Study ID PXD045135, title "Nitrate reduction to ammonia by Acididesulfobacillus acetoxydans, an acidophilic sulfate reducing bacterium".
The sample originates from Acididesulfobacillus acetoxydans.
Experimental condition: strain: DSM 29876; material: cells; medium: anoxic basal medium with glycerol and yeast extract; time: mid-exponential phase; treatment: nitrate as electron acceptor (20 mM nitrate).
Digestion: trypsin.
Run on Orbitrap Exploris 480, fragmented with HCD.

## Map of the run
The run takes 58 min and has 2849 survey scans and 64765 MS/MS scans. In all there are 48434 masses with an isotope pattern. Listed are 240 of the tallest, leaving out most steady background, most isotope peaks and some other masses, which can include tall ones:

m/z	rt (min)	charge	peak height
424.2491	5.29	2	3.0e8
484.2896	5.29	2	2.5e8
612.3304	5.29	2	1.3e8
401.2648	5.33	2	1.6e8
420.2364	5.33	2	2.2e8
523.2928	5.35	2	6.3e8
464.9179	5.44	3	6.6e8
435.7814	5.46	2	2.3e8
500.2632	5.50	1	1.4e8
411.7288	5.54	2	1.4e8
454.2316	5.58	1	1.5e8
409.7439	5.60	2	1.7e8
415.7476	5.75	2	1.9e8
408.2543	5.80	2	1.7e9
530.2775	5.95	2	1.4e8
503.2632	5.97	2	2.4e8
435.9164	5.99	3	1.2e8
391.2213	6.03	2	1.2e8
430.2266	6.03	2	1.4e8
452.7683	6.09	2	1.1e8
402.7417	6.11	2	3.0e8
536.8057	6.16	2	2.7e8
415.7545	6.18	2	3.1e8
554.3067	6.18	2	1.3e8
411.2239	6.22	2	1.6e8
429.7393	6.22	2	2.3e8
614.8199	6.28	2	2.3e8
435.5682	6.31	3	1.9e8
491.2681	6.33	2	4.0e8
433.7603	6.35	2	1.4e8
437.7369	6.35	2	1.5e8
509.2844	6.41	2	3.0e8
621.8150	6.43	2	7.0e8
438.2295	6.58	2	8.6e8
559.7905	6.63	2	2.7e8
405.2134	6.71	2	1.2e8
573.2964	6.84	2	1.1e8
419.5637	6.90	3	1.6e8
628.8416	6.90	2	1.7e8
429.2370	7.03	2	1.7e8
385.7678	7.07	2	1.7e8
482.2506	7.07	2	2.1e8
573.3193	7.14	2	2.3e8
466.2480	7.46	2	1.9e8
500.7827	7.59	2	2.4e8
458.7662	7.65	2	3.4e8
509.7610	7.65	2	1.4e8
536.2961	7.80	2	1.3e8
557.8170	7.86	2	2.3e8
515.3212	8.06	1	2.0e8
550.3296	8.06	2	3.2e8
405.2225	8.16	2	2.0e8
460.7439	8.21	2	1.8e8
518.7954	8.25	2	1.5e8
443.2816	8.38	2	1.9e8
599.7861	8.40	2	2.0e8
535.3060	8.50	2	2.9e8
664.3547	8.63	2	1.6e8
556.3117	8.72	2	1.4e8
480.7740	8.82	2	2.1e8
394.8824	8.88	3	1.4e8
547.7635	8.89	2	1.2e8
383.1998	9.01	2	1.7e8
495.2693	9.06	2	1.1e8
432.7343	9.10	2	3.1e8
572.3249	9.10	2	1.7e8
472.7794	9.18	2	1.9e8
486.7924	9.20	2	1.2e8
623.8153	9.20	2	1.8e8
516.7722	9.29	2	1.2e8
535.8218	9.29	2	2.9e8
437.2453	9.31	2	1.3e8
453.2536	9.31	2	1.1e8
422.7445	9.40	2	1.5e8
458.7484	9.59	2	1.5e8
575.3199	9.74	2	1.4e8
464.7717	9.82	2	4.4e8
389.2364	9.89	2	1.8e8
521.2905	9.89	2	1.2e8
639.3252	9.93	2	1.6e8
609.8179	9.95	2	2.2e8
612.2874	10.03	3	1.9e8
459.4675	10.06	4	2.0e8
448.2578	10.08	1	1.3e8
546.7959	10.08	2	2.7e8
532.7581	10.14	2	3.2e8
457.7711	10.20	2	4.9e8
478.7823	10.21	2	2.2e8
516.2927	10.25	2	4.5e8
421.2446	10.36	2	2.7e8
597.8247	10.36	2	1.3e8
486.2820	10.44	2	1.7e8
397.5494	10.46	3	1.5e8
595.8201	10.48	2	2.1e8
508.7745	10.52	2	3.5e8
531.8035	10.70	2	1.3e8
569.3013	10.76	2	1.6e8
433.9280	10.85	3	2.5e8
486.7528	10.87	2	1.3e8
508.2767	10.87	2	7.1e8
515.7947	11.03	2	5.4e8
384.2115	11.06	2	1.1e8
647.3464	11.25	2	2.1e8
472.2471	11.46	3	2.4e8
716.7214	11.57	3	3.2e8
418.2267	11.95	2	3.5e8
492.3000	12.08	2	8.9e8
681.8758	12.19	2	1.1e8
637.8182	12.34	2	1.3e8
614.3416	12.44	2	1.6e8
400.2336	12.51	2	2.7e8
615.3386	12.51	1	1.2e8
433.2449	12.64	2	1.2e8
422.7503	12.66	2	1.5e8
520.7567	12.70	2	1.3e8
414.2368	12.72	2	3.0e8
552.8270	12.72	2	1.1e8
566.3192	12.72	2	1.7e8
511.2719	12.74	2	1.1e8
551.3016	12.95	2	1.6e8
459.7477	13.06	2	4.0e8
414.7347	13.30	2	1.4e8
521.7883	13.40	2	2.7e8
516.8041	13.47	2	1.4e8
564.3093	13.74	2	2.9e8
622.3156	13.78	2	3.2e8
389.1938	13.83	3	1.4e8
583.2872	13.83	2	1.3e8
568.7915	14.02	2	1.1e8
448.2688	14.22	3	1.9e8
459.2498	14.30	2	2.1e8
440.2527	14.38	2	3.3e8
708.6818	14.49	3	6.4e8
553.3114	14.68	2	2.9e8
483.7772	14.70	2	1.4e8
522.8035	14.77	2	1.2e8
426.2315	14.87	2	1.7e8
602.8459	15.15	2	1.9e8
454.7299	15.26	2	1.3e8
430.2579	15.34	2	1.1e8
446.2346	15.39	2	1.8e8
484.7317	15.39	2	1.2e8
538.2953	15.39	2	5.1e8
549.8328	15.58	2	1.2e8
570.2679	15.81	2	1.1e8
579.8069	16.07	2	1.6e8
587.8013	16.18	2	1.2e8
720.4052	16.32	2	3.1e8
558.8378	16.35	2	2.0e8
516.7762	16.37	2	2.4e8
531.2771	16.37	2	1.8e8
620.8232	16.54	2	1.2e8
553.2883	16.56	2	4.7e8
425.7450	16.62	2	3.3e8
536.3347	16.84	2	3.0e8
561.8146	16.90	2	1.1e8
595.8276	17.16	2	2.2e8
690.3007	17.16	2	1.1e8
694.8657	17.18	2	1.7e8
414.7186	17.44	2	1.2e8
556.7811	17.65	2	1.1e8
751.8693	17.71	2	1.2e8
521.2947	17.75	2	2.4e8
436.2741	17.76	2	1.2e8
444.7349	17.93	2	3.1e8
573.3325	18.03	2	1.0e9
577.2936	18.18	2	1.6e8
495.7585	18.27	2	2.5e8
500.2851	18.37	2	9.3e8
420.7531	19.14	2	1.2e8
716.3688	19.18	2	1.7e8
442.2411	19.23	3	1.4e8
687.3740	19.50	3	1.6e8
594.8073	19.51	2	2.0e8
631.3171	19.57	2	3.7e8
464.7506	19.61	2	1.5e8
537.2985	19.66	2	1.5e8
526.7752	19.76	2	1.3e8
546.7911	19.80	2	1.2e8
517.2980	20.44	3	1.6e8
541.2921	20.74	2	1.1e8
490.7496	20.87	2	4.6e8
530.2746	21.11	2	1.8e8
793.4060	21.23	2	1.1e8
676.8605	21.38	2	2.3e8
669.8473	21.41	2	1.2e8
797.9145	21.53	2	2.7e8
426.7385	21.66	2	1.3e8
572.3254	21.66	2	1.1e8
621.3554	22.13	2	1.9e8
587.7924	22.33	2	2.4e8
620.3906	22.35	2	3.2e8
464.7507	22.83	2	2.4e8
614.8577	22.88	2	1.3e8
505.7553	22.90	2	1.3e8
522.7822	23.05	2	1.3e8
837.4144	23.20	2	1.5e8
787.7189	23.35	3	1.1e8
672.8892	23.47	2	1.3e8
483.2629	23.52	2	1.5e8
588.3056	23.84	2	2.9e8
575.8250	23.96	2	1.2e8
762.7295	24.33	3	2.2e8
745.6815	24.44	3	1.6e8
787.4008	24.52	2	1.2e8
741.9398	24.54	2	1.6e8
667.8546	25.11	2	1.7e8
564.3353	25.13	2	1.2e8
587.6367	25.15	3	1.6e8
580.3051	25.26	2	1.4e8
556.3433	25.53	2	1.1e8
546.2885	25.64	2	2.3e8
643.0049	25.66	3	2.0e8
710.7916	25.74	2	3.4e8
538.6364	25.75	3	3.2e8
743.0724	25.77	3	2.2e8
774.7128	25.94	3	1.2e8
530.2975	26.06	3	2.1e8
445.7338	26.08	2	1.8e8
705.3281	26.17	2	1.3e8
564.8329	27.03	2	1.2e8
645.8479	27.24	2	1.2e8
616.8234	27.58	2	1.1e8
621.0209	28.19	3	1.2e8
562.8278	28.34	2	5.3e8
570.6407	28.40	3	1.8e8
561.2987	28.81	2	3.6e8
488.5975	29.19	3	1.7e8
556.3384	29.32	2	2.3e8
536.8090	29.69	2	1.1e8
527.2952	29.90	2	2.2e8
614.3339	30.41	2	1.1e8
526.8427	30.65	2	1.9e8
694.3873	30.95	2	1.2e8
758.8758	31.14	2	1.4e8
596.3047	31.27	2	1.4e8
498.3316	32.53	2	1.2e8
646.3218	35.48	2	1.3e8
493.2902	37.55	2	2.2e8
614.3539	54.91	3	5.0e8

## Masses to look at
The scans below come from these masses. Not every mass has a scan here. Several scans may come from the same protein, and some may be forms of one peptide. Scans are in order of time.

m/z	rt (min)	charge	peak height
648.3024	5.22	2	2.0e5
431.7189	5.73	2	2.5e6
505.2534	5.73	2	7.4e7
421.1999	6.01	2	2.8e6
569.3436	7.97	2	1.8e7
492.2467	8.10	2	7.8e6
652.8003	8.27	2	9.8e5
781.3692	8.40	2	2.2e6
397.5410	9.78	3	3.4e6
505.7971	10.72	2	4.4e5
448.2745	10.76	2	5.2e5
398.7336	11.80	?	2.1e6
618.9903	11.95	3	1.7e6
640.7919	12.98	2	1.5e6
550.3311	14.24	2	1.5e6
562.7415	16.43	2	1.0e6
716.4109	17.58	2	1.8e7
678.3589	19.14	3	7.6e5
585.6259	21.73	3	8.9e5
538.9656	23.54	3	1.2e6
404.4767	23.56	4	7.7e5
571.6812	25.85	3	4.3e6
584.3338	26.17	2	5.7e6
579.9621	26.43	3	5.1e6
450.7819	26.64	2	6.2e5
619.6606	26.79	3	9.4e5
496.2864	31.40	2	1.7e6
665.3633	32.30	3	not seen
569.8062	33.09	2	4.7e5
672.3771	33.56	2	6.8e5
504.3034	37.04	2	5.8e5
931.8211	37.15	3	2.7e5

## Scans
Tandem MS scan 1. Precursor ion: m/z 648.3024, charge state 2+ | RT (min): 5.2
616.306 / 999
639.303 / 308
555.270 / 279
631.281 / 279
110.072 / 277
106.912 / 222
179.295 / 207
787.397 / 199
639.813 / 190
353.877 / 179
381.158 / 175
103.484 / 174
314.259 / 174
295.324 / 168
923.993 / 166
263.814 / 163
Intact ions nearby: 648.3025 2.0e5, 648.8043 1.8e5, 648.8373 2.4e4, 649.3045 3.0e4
Assignments: 110.07 (imm(H)), 381.16 (b4), 555.27 (y10++), 639.30 (parent-H2O++), 787.40 (y7)
Proposed sequence: GEHGQGKNM[+15.9949]HGK, 0.90
From: GTPase Obg (obg, A0A8S0X2Q7)

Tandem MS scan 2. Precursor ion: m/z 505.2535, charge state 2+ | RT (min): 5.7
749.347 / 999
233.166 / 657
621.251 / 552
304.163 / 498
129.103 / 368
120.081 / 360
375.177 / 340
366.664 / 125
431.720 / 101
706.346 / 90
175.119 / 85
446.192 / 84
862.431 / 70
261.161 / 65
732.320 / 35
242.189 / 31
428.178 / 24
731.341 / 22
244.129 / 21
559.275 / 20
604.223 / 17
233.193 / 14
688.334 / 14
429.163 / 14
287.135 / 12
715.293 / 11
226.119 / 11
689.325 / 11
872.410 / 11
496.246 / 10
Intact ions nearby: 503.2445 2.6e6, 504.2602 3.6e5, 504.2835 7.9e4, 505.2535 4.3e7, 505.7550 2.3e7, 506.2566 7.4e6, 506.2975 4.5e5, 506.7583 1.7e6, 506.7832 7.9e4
Assignments: 120.08 (imm(F)), 175.12 (y1), 233.17 (a2), 242.19 (int. IK), 244.13 (int. KD), 261.16 (b2), 287.14 (y2-NH3), 304.16 (y2), 366.66 (y6-NH3++), 375.18 (y6++), 431.72 (y7++), 446.19 (int. KDSD), 496.25 (parent-H2O++), 604.22 (y5-NH3), 621.25 (y5), 688.33 (b6-H2O), 706.35 (b6), 731.34 (y6-H2O), 732.32 (y6-NH3), 749.35 (y6), 862.43 (y7)
Proposed sequence: FIKDSDER, 0.99
From: S1 domain profile (DEACI_0540, A0A8S0XAI8)

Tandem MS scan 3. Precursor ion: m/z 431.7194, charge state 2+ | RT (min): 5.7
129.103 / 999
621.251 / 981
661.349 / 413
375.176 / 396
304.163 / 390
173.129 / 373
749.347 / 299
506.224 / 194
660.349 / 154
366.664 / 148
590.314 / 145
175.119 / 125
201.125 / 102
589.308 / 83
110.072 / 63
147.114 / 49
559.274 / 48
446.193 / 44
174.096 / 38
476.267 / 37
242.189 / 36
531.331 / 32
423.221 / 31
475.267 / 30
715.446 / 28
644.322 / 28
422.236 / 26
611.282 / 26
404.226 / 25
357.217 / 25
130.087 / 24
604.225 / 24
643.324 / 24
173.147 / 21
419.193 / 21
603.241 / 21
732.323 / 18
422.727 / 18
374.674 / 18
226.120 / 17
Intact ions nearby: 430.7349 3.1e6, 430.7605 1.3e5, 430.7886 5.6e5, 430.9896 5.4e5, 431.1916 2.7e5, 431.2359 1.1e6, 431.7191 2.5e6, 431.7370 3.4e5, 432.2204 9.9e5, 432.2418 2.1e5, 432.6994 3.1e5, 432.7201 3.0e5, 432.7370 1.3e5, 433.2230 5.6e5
Relative to scan 2, this peptide measures about 147.07 Da lighter. The two peak together, so the shorter may have broken off the longer in the ion source. Shared peaks include that scan's y1, y2, y5, y6 and y6++. Shifted by that mass: scan 2's b6 to 559.27 (b5 here).
Assignments: 175.12 (y1), 242.19 (b2), 304.16 (y2), 357.22 (b3), 366.66 (y6-NH3++), 375.18 (y6++), 419.19 (y3), 446.19 (int. KDSD), 506.22 (y4), 559.27 (b5), 603.24 (y5-H2O), 604.23 (y5-NH3), 621.25 (y5), 732.32 (y6-NH3), 749.35 (y6)
Proposed sequence: IKDSDER, 0.99
From: S1 domain profile (DEACI_0540, A0A8S0XAI8)

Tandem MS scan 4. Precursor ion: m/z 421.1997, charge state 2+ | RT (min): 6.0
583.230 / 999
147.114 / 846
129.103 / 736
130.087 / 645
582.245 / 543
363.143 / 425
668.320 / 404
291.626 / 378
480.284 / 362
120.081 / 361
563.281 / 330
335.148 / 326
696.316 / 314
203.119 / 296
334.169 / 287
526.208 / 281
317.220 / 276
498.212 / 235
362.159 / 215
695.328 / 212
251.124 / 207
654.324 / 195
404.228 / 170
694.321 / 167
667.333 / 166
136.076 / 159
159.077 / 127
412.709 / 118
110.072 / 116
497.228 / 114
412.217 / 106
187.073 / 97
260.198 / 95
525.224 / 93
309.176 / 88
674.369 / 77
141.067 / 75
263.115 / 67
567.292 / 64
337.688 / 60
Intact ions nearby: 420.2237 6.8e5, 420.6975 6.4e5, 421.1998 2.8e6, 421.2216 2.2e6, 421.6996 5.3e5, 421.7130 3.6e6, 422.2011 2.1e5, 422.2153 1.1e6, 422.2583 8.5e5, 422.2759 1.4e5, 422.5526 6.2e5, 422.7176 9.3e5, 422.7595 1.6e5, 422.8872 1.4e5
Assignments: 120.08 (imm(F)), 129.10 (y1-H2O), 130.09 (y1-NH3), 147.11 (y1), 251.12 (a2), 563.28 (y5), 694.32 (y6)
Proposed sequence: FMSNTNK, 0.98
From: GTPase Obg (obg, A0A8S0X2Q7)

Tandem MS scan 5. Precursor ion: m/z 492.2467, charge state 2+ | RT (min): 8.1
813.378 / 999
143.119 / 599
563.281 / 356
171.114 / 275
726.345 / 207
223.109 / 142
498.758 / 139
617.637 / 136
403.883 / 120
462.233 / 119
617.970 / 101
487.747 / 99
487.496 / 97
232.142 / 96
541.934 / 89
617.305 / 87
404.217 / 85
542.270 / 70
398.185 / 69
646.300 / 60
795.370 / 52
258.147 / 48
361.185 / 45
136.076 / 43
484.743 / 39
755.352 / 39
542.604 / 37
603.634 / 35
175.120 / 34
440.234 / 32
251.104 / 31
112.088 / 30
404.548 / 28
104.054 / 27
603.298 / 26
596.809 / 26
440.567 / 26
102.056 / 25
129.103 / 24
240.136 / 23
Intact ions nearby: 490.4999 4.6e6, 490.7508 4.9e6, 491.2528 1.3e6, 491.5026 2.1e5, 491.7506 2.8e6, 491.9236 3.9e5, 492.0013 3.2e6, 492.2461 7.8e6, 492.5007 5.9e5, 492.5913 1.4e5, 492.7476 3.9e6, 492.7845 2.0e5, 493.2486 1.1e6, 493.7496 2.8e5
Assignments: 102.06 (imm(E)), 112.09 (imm(R-NH3)), 136.08 (imm(Y)), 143.12 (a2), 171.11 (b2), 175.12 (y1), 223.11 (y4-NH3++), 232.14 (y2), 240.14 (b3-H2O), 251.10 (int. SY), 258.15 (b3), 361.19 (y3), 398.19 (y7-H2O++), 462.23 (y4), 563.28 (y5), 726.35 (y6), 795.37 (y7-H2O), 813.38 (y7)
Proposed sequence: AVSYTTEGR, 0.99
From: 3'-5' exoribonuclease YhaM (DEACI_0892, A0A8S0X3N2)

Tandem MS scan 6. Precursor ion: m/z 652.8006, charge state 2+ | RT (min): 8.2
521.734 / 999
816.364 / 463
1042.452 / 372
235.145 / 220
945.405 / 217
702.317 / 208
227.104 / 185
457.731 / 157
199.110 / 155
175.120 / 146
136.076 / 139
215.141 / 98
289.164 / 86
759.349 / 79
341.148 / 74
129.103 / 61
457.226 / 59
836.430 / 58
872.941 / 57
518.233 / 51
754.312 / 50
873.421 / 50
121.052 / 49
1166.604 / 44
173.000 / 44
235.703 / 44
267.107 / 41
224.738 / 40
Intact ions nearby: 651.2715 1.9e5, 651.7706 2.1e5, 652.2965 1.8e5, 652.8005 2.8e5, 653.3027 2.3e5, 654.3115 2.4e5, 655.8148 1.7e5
Assignments: 136.08 (imm(Y)), 175.12 (y1), 199.11 (int. PE-CO), 227.10 (int. PE), 235.15 (a2), 289.16 (y3), 341.15 (int. PEGG), 518.23 (y6), 521.73 (y12++), 702.32 (y8), 759.35 (y9), 816.36 (y10), 945.41 (y11), 1042.45 (y12)
Proposed sequence: YVPEGGPSGGDGGR, 0.99
From: GTPase Obg (obg, A0A8S0X2Q7)

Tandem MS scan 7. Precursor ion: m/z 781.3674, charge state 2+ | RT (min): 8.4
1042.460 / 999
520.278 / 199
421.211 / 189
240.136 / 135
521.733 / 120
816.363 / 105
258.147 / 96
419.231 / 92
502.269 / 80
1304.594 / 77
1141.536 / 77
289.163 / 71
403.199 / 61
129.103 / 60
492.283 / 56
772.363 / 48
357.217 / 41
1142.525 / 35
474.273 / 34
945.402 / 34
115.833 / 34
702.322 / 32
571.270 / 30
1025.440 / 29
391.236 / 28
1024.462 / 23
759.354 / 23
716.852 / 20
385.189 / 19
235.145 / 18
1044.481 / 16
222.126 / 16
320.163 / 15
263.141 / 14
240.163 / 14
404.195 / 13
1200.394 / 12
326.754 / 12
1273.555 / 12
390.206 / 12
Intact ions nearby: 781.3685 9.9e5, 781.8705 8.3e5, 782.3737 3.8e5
Relative to scan 6, this peptide measures about 257.13 Da heavier. Recurring here: scan 6's y3, y8, y9, y10, y11, y12 and y12++.
Assignments: 235.15 (int. YV-CO), 240.14 (b2-H2O), 258.15 (b2), 263.14 (int. YV), 289.16 (y3), 391.24 (int. KYV), 403.20 (b3-H2O), 404.20 (y4), 421.21 (b3), 492.28 (a4), 502.27 (b4-H2O), 520.28 (b4), 521.73 (y12++), 571.27 (y13++), 702.32 (y8), 716.85 (y15++), 759.35 (y9), 772.36 (parent-H2O++), 816.36 (y10), 945.40 (y11), 1024.46 (y12-H2O), 1025.44 (y12-NH3), 1042.46 (y12), 1141.54 (y13), 1273.56 (b13), 1304.59 (y14)
Proposed sequence: EKYVPEGGPSGGDGGR, 0.99
From: GTPase Obg (obg, A0A8S0X2Q7)

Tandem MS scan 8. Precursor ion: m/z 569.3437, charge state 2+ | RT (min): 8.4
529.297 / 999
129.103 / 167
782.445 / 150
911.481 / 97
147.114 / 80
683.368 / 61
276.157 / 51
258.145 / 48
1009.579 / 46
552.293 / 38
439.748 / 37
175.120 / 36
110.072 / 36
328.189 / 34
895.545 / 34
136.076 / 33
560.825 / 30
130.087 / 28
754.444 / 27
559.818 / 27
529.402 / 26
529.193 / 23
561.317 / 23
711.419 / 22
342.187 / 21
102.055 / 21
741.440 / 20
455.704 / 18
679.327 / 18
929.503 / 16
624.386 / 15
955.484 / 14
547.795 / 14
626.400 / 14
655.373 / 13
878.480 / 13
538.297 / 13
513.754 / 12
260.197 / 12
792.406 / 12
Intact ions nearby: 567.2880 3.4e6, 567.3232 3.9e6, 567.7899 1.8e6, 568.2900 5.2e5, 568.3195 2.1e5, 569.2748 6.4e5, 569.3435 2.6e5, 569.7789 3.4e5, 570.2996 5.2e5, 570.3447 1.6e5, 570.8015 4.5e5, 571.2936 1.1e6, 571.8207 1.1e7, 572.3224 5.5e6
Assignments: 110.07 (imm(H)), 129.10 (y1-H2O), 130.09 (y1-NH3), 147.11 (y1), 260.20 (y2), 439.75 (b9++), 560.83 (parent-NH3++), 624.39 (y6), 711.42 (y7), 741.44 (b8), 782.45 (y8), 878.48 (b9), 895.55 (y9), 1009.58 (y10)
Proposed sequence: KNIASGVAHIK, 0.99
From: Small ribosomal subunit protein uS11 (rpsK, A0A8S0XAN7)

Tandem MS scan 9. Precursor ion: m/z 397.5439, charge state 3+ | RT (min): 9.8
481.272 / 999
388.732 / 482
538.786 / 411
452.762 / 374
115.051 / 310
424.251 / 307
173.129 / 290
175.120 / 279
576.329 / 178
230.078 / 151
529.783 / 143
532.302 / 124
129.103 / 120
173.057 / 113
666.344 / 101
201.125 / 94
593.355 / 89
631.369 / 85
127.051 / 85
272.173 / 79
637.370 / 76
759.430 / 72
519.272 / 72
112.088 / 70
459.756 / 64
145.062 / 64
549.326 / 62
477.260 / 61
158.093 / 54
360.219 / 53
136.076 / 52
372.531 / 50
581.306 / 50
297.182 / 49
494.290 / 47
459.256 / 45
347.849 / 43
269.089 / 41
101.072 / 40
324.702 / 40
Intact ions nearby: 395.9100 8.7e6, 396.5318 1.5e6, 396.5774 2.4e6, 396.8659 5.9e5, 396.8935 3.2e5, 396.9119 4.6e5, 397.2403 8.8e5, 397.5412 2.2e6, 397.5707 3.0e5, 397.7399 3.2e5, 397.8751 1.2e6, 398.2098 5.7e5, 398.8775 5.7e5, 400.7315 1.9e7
Assignments: 112.09 (imm(R-NH3)), 115.05 (b2), 145.06 (int. GD-CO), 158.09 (y1-NH3), 173.06 (int. GD), 175.12 (y1), 230.08 (b3), 269.09 (b4-H2O), 324.70 (y5++), 360.22 (y6++), 388.73 (y7++), 424.25 (y8++), 452.76 (y9++), 481.27 (y10++), 529.78 (y11-H2O++), 532.30 (y4-NH3), 538.79 (y11++), 549.33 (y4), 631.37 (y5-NH3), 759.43 (y7-NH3)
Proposed sequence: GGDGGAGAVAFRR, 0.99
From: GTPase Obg (obg, A0A8S0X2Q7)

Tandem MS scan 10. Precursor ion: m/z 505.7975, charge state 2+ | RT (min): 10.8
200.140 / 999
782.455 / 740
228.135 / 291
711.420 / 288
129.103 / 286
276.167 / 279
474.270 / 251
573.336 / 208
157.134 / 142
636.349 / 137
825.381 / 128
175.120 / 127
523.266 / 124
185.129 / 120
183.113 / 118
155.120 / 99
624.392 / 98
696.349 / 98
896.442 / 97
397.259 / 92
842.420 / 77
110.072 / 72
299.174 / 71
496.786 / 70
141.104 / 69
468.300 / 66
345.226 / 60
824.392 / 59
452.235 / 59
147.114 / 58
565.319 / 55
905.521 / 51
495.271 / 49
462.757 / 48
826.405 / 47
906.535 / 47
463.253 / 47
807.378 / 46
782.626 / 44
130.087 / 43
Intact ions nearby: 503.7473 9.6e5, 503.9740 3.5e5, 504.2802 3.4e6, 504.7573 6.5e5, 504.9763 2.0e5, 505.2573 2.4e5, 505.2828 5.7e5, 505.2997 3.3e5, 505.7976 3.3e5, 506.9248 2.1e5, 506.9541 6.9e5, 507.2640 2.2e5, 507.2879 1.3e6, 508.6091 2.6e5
Assignments: 110.07 (imm(H)), 129.10 (y1-H2O), 130.09 (y1-NH3), 147.11 (y1), 157.13 (int. IA-CO), 185.13 (int. IA), 200.14 (a2), 228.14 (b2), 299.17 (b3), 397.26 (y3), 468.30 (y4), 496.79 (parent-NH3++), 624.39 (y6), 711.42 (y7), 782.46 (y8)
Proposed sequence: NIASGVAHIK selected as M+1, 0.99
From: Small ribosomal subunit protein uS11 (rpsK, A0A8S0XAN7)

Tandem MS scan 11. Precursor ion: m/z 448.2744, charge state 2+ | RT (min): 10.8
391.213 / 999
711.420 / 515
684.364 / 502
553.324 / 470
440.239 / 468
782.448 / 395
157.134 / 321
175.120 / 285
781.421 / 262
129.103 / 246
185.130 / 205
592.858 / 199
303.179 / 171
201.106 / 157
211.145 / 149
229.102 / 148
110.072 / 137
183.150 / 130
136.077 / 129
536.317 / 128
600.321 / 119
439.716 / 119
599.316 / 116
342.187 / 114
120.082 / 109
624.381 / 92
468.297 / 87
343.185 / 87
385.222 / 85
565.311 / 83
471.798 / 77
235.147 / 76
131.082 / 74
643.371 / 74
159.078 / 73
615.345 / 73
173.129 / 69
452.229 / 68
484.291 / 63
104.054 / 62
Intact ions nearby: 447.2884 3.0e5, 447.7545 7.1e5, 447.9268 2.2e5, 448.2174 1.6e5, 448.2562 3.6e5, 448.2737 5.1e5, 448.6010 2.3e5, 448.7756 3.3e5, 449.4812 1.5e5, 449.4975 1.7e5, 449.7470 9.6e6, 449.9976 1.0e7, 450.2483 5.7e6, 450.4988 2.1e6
Relative to scan 8, the neutral mass is about 242.14 Da lighter. Recurring here: that scan's y6, y7 and y8.
Assignments: 110.07 (imm(H)), 129.10 (y1-H2O), 157.13 (a2), 185.13 (b2), 468.30 (y4), 624.38 (y6), 711.42 (y7), 782.45 (y8)
Proposed sequence: IASGVAHIK, 0.98
From: Small ribosomal subunit protein uS11 (rpsK, A0A8S0XAN7)

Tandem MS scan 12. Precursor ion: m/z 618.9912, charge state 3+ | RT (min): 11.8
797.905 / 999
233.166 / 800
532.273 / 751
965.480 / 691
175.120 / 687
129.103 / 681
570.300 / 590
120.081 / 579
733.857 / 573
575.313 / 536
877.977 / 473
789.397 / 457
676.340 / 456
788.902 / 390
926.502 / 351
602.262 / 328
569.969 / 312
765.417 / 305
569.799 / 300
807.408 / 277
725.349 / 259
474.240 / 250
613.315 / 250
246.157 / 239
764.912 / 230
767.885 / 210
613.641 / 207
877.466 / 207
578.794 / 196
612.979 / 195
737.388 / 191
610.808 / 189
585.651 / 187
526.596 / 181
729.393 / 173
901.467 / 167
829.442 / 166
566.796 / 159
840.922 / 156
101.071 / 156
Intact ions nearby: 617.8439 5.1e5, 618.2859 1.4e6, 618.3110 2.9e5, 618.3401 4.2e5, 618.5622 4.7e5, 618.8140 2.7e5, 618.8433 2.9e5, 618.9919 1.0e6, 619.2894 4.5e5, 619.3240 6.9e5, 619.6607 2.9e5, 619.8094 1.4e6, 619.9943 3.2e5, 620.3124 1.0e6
Assignments: 101.07 (imm(Q)), 120.08 (imm(F)), 175.12 (y1), 233.17 (a2), 532.27 (y12+++), 566.80 (y8-NH3++), 569.97 (y13+++), 570.30 (y13+++ 13C), 575.31 (y8++), 613.32 (parent-NH3+++), 676.34 (y10++), 725.35 (y11-NH3++), 733.86 (y11++), 788.90 (y12-H2O++), 789.40 (y12-NH3++), 797.91 (y12++), 840.92 (b13++)
Proposed sequence: FIKDSDERQLEYRR, 0.90
From: S1 domain profile (DEACI_0540, A0A8S0XAI8)

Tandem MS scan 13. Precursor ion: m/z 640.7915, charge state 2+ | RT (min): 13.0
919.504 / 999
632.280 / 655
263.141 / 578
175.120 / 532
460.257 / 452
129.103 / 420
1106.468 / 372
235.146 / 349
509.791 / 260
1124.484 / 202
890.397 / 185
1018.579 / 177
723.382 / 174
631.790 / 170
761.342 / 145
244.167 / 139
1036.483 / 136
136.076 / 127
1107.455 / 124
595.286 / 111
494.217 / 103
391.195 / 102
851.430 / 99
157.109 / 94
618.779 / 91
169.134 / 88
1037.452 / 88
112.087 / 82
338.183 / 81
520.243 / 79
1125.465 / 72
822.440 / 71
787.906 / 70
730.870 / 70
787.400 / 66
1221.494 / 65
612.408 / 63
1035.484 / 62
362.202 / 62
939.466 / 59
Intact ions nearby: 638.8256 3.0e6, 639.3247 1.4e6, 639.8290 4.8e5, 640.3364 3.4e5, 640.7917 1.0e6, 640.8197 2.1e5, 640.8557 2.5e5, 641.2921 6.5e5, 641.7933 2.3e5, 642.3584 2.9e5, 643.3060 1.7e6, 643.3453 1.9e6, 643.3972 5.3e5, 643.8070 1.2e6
Assignments: 112.09 (imm(R-NH3)), 157.11 (y1-H2O), 175.12 (y1), 391.20 (y3), 520.24 (y4), 631.79 (parent-H2O++), 632.28 (parent-NH3++), 761.34 (b6), 890.40 (b7), 1037.45 (y8), 1106.47 (b9), 1107.46 (y9-NH3), 1124.48 (y9)
Proposed sequence: RSAWMEETDR, 0.99
From: Protein-arginine kinase (mcsB, A0A8S0WEE4)

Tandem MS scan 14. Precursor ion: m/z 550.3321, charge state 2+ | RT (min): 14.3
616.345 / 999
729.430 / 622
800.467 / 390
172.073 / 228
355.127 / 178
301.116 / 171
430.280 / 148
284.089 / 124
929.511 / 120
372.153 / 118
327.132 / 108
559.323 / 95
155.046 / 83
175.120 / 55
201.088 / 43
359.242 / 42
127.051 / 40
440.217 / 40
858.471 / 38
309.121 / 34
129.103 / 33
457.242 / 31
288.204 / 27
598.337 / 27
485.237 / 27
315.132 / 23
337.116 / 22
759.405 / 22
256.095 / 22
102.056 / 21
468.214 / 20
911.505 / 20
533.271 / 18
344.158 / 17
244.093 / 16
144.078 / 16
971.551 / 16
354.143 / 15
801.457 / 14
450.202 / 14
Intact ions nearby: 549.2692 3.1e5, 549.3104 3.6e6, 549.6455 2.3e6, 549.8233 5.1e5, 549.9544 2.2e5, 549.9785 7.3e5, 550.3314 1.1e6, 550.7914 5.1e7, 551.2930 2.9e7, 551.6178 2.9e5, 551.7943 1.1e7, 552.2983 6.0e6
Assignments: 102.06 (imm(E)), 175.12 (y1), 201.09 (int. AE), 288.20 (y2), 359.24 (y3), 559.32 (y5), 598.34 (y6-H2O), 616.35 (y6), 729.43 (y7), 858.47 (y8)
Proposed sequence: LKEIGAEALR, 0.98
From: Methyltransferase domain protein (DEACI_4039, A0A8S0XD77)
Another precursor seems to contribute: GNEALGEAAIR/2 at m/z 550.79, with 172.07 (b2), 301.12 (b3), 372.15 (b4), 430.28 (y4), 485.24 (b5), 800.47 (y8), 929.51 (y9)

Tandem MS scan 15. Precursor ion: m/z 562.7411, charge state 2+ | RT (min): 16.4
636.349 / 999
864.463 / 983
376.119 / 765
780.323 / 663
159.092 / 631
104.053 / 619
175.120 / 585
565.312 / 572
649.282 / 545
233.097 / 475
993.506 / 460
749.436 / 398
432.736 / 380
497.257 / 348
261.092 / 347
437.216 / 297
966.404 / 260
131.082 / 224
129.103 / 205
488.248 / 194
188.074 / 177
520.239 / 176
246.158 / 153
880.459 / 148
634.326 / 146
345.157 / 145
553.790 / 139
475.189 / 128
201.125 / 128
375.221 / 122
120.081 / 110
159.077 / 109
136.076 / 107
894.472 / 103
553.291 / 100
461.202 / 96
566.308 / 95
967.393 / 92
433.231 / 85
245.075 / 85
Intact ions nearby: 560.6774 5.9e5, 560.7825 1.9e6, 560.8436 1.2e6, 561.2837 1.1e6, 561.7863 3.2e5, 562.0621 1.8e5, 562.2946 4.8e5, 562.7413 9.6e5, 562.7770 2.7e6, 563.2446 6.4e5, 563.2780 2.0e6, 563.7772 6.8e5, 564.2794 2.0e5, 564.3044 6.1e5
Assignments: 104.05 (imm(M)), 131.08 (a2), 159.08 (b2), 159.09 (imm(W)), 175.12 (y1), 345.16 (b3), 475.19 (y7-NH3++), 520.24 (y4), 649.28 (y5), 780.32 (y6), 966.40 (y7)
Proposed sequence: SAWMEETDR, 0.99
From: Protein-arginine kinase (mcsB, A0A8S0WEE4)

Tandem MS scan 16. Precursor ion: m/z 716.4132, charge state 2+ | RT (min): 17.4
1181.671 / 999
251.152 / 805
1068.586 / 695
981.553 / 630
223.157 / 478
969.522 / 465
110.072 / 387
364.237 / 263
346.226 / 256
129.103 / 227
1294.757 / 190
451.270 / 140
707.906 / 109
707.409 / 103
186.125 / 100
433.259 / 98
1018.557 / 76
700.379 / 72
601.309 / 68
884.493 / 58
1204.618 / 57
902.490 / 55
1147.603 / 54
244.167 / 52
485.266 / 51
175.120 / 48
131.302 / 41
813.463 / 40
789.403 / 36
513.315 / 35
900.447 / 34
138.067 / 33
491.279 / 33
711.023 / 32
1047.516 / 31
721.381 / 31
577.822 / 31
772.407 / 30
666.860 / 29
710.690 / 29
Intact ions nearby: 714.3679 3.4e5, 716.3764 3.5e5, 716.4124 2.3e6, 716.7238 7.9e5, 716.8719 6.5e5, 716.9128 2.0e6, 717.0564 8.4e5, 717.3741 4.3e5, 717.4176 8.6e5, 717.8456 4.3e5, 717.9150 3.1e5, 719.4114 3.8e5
Assignments: 110.07 (imm(H)), 175.12 (y1), 223.16 (a2), 251.15 (b2), 346.23 (b3-H2O), 364.24 (b3), 433.26 (b4-H2O), 451.27 (b4), 491.28 (y10++), 601.31 (y6), 700.38 (y7), 707.41 (parent-H2O++), 707.91 (parent-H2O++ 13C), 813.46 (y8), 884.49 (y9), 981.55 (y10), 1068.59 (y11), 1181.67 (y12), 1294.76 (y13)
Proposed sequence: HLISPALVNSPAGR, 0.99
From: Protein-arginine kinase (mcsB, A0A8S0WEE4)
Another precursor seems to contribute: VTKEETTIVEGSGQTAEIKK/3 at m/z 716.72, with 789.40 (b7), 902.49 (b8), 1018.56 (y10), 1147.60 (y11)

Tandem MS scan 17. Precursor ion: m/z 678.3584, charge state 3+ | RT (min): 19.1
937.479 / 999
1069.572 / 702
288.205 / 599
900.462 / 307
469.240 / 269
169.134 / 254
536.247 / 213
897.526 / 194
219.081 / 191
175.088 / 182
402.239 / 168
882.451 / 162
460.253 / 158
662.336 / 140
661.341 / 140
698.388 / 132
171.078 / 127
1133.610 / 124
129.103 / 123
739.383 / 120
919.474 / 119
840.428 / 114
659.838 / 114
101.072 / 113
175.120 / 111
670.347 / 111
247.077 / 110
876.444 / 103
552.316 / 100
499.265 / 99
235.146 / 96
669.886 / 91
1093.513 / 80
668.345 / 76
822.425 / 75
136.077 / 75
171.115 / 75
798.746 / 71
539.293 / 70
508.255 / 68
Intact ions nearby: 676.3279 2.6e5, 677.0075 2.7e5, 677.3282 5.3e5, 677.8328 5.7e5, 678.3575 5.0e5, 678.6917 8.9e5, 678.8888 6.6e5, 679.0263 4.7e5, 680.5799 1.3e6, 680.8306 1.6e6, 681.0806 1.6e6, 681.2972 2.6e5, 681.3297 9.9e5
Assignments: none made
Proposed sequence: no peptide assigned

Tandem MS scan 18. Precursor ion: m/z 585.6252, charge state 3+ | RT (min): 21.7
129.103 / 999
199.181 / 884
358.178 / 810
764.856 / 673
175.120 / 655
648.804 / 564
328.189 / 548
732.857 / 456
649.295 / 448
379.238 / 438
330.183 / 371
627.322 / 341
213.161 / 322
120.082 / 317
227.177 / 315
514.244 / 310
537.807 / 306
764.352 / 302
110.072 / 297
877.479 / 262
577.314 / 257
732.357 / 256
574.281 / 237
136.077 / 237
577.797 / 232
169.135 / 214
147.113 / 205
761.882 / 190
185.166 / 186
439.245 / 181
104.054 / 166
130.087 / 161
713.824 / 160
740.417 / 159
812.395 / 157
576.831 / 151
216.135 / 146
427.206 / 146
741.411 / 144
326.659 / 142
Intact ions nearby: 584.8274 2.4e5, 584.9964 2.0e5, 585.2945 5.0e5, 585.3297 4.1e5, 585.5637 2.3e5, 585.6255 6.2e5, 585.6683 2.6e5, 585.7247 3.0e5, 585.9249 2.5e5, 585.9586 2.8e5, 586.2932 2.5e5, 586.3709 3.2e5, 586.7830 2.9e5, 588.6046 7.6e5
Assignments: 104.05 (imm(M)), 110.07 (imm(H)), 175.12 (y1), 199.18 (a2), 227.18 (b2), 427.21 (y3), 439.25 (y7++), 514.24 (y4), 627.32 (y5), 713.82 (y12++), 732.86 (b13++), 740.42 (y6), 764.35 (y13++), 764.86 (y13++ 13C), 812.40 (y14-NH3++), 877.48 (y7)
Proposed sequence: LLTSEDAM[+15.9949]HLLSHDR selected as M+1, 0.98
From: Protein-arginine kinase (mcsB, A0A8S0WEE4)

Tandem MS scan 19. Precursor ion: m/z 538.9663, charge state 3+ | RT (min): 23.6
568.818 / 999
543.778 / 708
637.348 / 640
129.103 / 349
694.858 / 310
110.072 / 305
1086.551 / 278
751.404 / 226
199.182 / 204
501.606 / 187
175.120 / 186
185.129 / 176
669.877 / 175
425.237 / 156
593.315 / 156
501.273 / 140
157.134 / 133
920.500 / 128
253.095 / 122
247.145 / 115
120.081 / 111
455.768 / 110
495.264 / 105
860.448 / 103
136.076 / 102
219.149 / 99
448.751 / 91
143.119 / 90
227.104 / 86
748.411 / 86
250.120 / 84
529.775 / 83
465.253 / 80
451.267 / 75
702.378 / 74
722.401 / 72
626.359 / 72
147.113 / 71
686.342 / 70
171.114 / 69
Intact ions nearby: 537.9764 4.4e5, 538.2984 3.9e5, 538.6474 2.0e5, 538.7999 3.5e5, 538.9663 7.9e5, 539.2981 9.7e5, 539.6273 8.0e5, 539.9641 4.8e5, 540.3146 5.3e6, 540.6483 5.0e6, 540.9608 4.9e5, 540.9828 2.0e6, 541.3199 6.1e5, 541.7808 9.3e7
Assignments: 110.07 (imm(H)), 120.08 (imm(F)), 136.08 (imm(Y)), 175.12 (y1), 199.18 (a2), 227.10 (int. PE), 253.10 (int. DH), 425.24 (y10+++), 455.77 (y7++), 501.27 (y12+++), 501.61 (y12+++ 13C), 568.82 (y9++), 637.35 (y10++), 686.34 (y11-NH3++), 694.86 (y11++), 751.40 (y12++)
Proposed sequence: ILDHPEFGVLYRR, 0.99
From: 3'-5' exoribonuclease YhaM (DEACI_0892, A0A8S0X3N2)

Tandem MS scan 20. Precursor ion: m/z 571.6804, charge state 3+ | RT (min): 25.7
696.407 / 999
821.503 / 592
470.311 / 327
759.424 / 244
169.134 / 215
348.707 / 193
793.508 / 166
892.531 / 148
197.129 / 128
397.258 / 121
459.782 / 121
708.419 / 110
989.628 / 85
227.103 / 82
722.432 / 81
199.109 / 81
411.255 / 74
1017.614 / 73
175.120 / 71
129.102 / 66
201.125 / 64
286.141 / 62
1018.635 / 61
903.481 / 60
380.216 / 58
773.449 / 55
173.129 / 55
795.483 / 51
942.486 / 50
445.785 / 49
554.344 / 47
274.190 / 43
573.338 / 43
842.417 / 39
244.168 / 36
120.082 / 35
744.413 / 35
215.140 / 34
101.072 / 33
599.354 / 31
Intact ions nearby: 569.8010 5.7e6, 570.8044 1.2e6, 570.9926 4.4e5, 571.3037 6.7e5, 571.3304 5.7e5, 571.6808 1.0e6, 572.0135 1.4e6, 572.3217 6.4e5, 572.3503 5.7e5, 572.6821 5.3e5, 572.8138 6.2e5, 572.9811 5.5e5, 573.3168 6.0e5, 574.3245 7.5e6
Assignments: 101.07 (imm(Q)), 129.10 (a2), 169.13 (int. PV-CO), 175.12 (y1), 197.13 (int. PV), 199.11 (int. PE-CO), 227.10 (int. PE), 274.19 (y2), 348.71 (y6++), 411.26 (b8++), 459.78 (b9++), 470.31 (y4), 554.34 (b5), 599.35 (y5), 696.41 (y6), 708.42 (b7), 793.51 (a8), 795.48 (y7), 821.50 (b8), 892.53 (y8)
Proposed sequence: VGQRLPGLPVPEPVVR, 0.99
From: GTPase Obg (obg, A0A8S0X2Q7)

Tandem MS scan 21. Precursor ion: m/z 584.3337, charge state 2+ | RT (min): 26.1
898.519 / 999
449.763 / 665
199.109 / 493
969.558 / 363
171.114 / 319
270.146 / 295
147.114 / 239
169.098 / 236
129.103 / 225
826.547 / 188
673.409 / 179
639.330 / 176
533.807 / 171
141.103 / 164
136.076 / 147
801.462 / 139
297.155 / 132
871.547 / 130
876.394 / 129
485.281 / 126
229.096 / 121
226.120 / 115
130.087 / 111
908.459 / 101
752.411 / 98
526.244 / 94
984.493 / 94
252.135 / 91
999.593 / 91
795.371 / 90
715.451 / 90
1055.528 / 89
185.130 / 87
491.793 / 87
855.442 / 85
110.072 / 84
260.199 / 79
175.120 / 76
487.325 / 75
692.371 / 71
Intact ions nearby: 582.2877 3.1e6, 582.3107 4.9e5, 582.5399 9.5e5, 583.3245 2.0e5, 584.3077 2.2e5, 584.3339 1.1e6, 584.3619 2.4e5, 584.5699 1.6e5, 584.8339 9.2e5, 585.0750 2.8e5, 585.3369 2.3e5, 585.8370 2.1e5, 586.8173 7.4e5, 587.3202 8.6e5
Assignments: 129.10 (y1-H2O), 130.09 (y1-NH3), 141.10 (int. PA-CO), 147.11 (y1), 169.10 (int. PA), 171.11 (a2), 199.11 (b2), 226.12 (int. PQ), 252.14 (b3-H2O), 260.20 (y2), 270.15 (b3), 297.16 (int. APQ), 449.76 (y7++), 485.28 (y8++), 487.33 (y4), 526.24 (int. PQWN), 533.81 (y9++), 639.33 (int. PQWNL), 673.41 (y5), 752.41 (int. PQWNLI), 801.46 (y6), 898.52 (y7), 908.46 (b8), 969.56 (y8)
Proposed sequence: TPAPQWNLIK, 0.99
From: Cobalamin (Vitamin B12)-binding domain protein (DEACI_2404, A0A8S0XBX1)

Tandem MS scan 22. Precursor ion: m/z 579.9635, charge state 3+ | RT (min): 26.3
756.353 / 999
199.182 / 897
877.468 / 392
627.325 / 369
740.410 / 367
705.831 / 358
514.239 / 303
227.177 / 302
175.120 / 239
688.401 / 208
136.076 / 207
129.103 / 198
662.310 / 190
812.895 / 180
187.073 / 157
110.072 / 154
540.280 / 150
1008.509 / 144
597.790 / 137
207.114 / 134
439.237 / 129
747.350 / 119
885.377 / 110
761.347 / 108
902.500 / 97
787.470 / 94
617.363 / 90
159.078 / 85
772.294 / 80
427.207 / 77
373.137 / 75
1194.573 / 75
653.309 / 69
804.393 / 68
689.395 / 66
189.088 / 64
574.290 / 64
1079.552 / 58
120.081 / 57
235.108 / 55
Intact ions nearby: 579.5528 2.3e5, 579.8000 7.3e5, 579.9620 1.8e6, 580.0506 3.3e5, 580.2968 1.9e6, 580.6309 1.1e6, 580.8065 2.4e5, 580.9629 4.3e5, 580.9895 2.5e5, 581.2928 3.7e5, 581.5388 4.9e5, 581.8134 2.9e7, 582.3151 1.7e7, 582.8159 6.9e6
Assignments: 110.07 (imm(H)), 159.08 (int. DA-CO), 175.12 (y1), 187.07 (int. DA), 189.09 (int. TS), 199.18 (a2), 227.18 (b2), 427.21 (y3), 439.24 (y7++), 514.24 (y4), 540.28 (y9++), 574.29 (parent-NH3+++), 597.79 (y10++), 627.33 (y5), 653.31 (y11-H2O++), 662.31 (y11++), 705.83 (y12++), 740.41 (y6), 747.35 (y13-H2O++), 756.35 (y13++), 812.90 (y14++), 877.47 (y7), 1008.51 (y8), 1079.55 (y9), 1194.57 (y10)
Proposed sequence: LLTSEDAMHLLSHDR, 0.99
From: Protein-arginine kinase (mcsB, A0A8S0WEE4)

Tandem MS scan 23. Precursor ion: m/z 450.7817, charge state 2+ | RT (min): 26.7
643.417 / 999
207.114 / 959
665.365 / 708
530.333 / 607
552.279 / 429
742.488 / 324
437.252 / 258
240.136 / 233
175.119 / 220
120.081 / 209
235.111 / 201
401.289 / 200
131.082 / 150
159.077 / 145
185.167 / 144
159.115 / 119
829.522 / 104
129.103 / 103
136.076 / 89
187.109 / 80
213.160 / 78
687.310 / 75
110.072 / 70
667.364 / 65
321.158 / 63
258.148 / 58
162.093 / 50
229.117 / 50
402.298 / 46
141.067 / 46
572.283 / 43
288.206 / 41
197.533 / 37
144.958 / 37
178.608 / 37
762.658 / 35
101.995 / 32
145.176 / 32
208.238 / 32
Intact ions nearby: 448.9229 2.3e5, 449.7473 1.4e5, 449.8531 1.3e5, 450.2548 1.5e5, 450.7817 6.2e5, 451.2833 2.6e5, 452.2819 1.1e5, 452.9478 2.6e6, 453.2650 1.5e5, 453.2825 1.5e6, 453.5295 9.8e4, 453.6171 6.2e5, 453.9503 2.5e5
Assignments: 131.08 (a2), 141.07 (b2-H2O), 159.08 (b2), 159.12 (int. SV-CO), 175.12 (y1), 185.17 (int. VL-CO), 187.11 (int. SV), 213.16 (int. VL), 240.14 (b3-H2O), 258.15 (b3), 288.21 (y2), 401.29 (y3), 530.33 (y4), 643.42 (y5), 742.49 (y6), 829.52 (y7)
Proposed sequence: ASVLEIIR, 0.99
From: Cobalamin (Vitamin B12)-binding domain protein (DEACI_2404, A0A8S0XBX1)

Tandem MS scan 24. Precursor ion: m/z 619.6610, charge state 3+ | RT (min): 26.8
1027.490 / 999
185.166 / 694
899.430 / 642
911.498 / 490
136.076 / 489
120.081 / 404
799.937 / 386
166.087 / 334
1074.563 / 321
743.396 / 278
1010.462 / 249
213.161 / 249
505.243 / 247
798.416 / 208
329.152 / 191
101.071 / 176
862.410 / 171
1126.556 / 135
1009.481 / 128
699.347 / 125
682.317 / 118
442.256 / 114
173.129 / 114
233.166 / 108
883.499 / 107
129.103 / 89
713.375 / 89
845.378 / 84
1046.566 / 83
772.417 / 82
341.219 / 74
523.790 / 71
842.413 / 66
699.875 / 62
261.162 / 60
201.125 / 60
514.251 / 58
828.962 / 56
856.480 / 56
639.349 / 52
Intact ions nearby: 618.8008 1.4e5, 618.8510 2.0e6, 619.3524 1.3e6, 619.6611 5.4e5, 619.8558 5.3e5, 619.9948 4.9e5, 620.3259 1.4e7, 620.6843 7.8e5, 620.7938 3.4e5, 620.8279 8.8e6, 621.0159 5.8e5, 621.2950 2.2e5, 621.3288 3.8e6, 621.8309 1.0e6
Assignments: 120.08 (imm(F)), 129.10 (y1-H2O), 523.79 (y9-NH3++), 639.35 (y11++), 1046.57 (y9-NH3)
Proposed sequence: EGVFFVDDNFIGNKKK, 0.60; else something else, 0.40
From: Cobalamin (Vitamin B12)-binding domain protein (DEACI_2404, A0A8S0XBX1), if the peptide is right
Another precursor seems to contribute: LVQGERDLYF/2 at m/z 620.33, with 166.09 (y1), 213.16 (b2), 329.15 (y2), 341.22 (b3), 899.43 (y7), 911.50 (b8), 1027.49 (y8), 1074.56 (b9), 1126.56 (y9)

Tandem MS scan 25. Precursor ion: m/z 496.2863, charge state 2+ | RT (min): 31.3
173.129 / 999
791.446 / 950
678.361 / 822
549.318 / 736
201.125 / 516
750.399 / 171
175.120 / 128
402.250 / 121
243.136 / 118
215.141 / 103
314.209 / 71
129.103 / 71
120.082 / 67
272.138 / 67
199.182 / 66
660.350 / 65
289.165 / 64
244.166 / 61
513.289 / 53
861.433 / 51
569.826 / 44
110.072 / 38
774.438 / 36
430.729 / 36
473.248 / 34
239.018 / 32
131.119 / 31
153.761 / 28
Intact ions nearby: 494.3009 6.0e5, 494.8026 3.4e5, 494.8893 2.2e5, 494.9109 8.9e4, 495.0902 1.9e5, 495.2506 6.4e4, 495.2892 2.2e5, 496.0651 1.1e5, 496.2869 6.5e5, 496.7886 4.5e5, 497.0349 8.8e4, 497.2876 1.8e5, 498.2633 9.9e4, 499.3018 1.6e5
Assignments: 120.08 (imm(F)), 173.13 (a2), 175.12 (y1), 201.13 (b2), 215.14 (int. LE-CO), 243.14 (int. LE), 272.14 (y2-NH3), 289.17 (y2), 314.21 (b3), 402.25 (y3), 549.32 (y4), 660.35 (y5-H2O), 678.36 (y5), 791.45 (y6)
Proposed sequence: SLLEFINR, 0.99
From: Cell division topological specificity factor (minE, A0A8S0WDP8)

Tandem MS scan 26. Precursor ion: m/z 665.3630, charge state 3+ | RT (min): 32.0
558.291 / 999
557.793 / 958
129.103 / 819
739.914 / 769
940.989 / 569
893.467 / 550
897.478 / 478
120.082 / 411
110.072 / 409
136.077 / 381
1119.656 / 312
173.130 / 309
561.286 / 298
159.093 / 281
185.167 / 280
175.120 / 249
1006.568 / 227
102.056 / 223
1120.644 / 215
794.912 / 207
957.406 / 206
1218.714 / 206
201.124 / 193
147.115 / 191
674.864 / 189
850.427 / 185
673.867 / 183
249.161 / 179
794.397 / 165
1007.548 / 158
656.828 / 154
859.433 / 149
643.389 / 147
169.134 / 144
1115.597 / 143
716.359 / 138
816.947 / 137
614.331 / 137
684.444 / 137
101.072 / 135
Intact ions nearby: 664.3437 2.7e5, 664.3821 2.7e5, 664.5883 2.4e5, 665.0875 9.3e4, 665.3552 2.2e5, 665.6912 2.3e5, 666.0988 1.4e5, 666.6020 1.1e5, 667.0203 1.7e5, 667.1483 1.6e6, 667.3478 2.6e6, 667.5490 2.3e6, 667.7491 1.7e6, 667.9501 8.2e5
Assignments: 102.06 (imm(E)), 120.08 (imm(F)), 136.08 (imm(Y)), 173.13 (a2), 175.12 (y1), 201.12 (b2), 561.29 (y5), 643.39 (int. PYVLLG), 739.91 (y13++), 893.47 (y8), 897.48 (y16++), 940.99 (y17++), 1006.57 (y9), 1119.66 (y10), 1218.71 (y11)
Proposed sequence: ISGEEPYVLLGFKPGMTR, 0.90
From: Phosphohexomutase (DEACI_1405, A0A8S0WF79)

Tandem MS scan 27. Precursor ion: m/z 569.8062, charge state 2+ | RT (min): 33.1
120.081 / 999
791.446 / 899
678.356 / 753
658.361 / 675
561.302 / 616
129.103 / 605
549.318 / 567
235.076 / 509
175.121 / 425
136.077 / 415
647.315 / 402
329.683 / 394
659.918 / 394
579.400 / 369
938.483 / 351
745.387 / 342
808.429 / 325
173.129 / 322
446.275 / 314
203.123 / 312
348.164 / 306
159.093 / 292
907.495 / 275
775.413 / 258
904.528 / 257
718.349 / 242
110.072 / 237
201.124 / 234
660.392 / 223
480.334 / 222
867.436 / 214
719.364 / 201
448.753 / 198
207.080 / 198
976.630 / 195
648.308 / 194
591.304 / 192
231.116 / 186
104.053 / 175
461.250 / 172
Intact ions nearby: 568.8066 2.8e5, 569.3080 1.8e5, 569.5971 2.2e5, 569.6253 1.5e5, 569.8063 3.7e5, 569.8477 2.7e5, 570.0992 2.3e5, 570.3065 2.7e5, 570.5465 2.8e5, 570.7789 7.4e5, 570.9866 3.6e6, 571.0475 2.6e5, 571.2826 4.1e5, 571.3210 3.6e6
Against scan 25, the neutral mass is about 147.04 Da heavier. Recurring here: that scan's y1, y4, y5 and y6. Moved by the same mass: scan 25's b2 to 348.16 (b3 here), b3 to 461.25 (b4 here).
Assignments: 104.05 (imm(M)), 120.08 (imm(F)), 175.12 (y1), 207.08 (a2), 235.08 (b2), 348.16 (b3), 461.25 (b4), 549.32 (y4), 678.36 (y5), 791.45 (y6), 904.53 (y7)
Proposed sequence: M[+15.9949]SLLEFINR, 0.99
From: Cell division topological specificity factor (minE, A0A8S0WDP8)

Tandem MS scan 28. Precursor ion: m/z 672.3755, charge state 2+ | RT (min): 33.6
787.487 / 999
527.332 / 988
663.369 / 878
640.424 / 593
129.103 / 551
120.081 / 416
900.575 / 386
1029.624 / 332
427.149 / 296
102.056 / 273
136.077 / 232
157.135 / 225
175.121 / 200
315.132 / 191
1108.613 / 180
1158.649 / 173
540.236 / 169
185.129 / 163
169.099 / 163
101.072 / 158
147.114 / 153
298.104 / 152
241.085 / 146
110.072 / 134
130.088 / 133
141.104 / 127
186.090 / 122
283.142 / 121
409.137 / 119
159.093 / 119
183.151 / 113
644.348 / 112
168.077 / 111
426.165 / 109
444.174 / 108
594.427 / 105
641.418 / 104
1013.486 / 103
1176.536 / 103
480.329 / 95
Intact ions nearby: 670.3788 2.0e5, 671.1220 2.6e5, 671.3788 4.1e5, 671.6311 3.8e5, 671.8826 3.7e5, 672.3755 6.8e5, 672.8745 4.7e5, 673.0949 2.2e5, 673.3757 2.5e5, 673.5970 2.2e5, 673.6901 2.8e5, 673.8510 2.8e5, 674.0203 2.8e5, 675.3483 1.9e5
Assignments: 101.07 (a1), 102.06 (imm(E)), 120.08 (imm(F)), 141.10 (int. PA-CO), 157.14 (int. AL-CO), 168.08 (b2-H2O), 169.10 (int. PA), 175.12 (y1), 185.13 (int. AL), 186.09 (b2), 298.10 (b3-NH3), 315.13 (b3), 426.17 (b4-H2O), 427.15 (b4-NH3), 444.17 (b4), 527.33 (y5), 540.24 (b5-NH3), 640.42 (y6), 663.37 (parent-H2O++), 787.49 (y7), 900.58 (y8), 1029.62 (y9), 1158.65 (y10)
Proposed sequence: QGEELFLPAALR, 0.99
From: Phosphohexomutase (DEACI_1405, A0A8S0WF79)

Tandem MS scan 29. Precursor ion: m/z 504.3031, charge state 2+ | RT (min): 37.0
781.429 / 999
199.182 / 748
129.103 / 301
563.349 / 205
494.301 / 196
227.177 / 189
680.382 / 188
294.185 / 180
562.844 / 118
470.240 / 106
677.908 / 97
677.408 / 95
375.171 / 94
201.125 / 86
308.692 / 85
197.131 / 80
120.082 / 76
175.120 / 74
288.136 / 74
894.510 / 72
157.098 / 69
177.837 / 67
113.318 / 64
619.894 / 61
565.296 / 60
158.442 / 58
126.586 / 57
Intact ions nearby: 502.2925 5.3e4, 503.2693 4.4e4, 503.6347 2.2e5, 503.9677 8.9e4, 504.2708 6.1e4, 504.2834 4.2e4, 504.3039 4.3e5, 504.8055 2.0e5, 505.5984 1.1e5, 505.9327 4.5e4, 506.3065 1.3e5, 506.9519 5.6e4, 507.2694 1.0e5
Assignments: 120.08 (imm(F)), 129.10 (y1-H2O), 199.18 (a2), 201.13 (int. SL), 227.18 (b2), 288.14 (int. TW), 294.19 (y2), 375.17 (int. TWS), 494.30 (y4), 680.38 (y5), 781.43 (y6), 894.51 (y7)
Proposed sequence: LITWSLFK, 0.99
From: Cobalamin (Vitamin B12)-binding domain protein (DEACI_2404, A0A8S0XBX1)

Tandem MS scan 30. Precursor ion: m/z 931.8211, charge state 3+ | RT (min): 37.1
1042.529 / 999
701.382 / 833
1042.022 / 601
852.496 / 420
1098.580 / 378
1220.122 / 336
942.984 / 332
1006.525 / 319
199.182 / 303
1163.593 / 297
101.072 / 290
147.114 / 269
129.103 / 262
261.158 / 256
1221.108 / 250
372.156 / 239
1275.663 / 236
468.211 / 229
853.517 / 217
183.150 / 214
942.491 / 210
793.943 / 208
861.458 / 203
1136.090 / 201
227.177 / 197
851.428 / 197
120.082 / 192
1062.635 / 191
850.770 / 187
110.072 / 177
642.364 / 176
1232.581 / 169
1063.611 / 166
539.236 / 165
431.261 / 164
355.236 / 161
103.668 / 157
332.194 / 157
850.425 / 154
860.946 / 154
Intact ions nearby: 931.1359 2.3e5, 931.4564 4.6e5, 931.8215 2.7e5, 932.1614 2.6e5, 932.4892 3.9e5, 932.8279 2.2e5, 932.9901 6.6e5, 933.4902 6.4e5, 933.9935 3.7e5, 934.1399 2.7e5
Assignments: 101.07 (imm(Q)), 120.08 (imm(F)), 129.10 (y1-H2O), 147.11 (y1), 199.18 (a2), 227.18 (b2), 261.16 (y2), 332.19 (y3), 355.24 (b3), 372.16 (int. QNE), 431.26 (y4), 860.95 (y15++), 942.49 (y16++), 1006.53 (y17++), 1042.02 (y18++), 1042.53 (y18++ 13C), 1098.58 (y19++), 1220.12 (y21++)
Proposed sequence: LIQNELAQYNSFLAERPMMIVANK, 0.90
From: GTPase Obg (obg, A0A8S0X2Q7)

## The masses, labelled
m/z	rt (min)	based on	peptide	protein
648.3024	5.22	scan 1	GEHGQGKNM[+15.9949]HGK	obg
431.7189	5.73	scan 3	IKDSDER	S1 domain profile (A0A8S0XAI8)
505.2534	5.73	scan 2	FIKDSDER	S1 domain profile (A0A8S0XAI8)
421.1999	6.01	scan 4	FMSNTNK	obg
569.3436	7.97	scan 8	KNIASGVAHIK	rpsK
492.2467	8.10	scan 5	AVSYTTEGR	3'-5' exoribonuclease YhaM (A0A8S0X3N2)
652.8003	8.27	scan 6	YVPEGGPSGGDGGR	obg
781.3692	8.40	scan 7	EKYVPEGGPSGGDGGR	obg
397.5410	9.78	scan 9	GGDGGAGAVAFRR	obg
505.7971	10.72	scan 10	NIASGVAHIK selected as M+1	rpsK
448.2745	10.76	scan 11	IASGVAHIK	rpsK
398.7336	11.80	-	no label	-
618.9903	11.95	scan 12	FIKDSDERQLEYRR	S1 domain profile (A0A8S0XAI8)
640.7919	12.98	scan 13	RSAWMEETDR	mcsB
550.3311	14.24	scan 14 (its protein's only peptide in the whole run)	LKEIGAEALR	Methyltransferase domain protein (A0A8S0XD77) (rests on one peptide)
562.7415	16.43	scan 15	SAWMEETDR	mcsB
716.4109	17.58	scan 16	HLISPALVNSPAGR	mcsB
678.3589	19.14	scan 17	no label	-
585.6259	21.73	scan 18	LLTSEDAM[+15.9949]HLLSHDR selected as M+1	mcsB
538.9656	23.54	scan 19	ILDHPEFGVLYRR	3'-5' exoribonuclease YhaM (A0A8S0X3N2)
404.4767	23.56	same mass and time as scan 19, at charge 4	ILDHPEFGVLYRR	3'-5' exoribonuclease YhaM (A0A8S0X3N2)
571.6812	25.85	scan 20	VGQRLPGLPVPEPVVR	obg
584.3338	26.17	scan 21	TPAPQWNLIK	Cobalamin (Vitamin B12)-binding domain protein (A0A8S0XBX1)
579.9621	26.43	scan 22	LLTSEDAMHLLSHDR	mcsB
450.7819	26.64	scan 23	ASVLEIIR	Cobalamin (Vitamin B12)-binding domain protein (A0A8S0XBX1)
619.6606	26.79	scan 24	EGVFFVDDNFIGNKKK (uncertain)	Cobalamin (Vitamin B12)-binding domain protein (A0A8S0XBX1), if the peptide is right
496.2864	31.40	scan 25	SLLEFINR	minE
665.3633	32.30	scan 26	ISGEEPYVLLGFKPGMTR	Phosphohexomutase (A0A8S0WF79)
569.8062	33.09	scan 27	M[+15.9949]SLLEFINR	minE
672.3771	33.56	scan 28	QGEELFLPAALR	Phosphohexomutase (A0A8S0WF79)
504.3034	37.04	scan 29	LITWSLFK	Cobalamin (Vitamin B12)-binding domain protein (A0A8S0XBX1)
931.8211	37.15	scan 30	LIQNELAQYNSFLAERPMMIVANK	obg

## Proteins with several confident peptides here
- Scans 1, 4, 6, 7, 9, 20 and 30: 7 peptides of GTPase Obg (obg, A0A8S0X2Q7). These scans cover residues 12-40, 69-80, 129-135, 260-283 and 324-339 of its 425 residues.
- Scans 2, 3 and 12: 3 peptides of S1 domain profile (DEACI_0540, A0A8S0XAI8). These scans cover residues 100-113 of its 127 residues.
- Scans 5 and 19: 2 peptides of 3'-5' exoribonuclease YhaM (DEACI_0892, A0A8S0X3N2). These scans cover residues 134-146 and 207-215 of its 312 residues.
- Scans 8, 10 and 11: 3 peptides of Small ribosomal subunit protein uS11 (rpsK, A0A8S0XAN7). These scans cover residues 14-24 of its 129 residues.
- Scans 13, 15, 16, 18 and 22: 4 peptides of Protein-arginine kinase (mcsB, A0A8S0WEE4). These scans cover residues 32-41, 111-124 and 302-316 of its 374 residues.
- Scans 21, 23 and 29: 3 peptides of Cobalamin (Vitamin B12)-binding domain protein (DEACI_2404, A0A8S0XBX1). These scans cover residues 79-86, 151-160 and 460-467 of its 496 residues. Scan 24 may belong here too.
- Scans 25 and 27: 2 peptides of Cell division topological specificity factor (minE, A0A8S0WDP8). These scans cover residues 1-9 of its 94 residues.
- Scans 26 and 28: 2 peptides of Phosphohexomutase (DEACI_1405, A0A8S0WF79). These scans cover residues 146-163 and 333-344 of its 368 residues.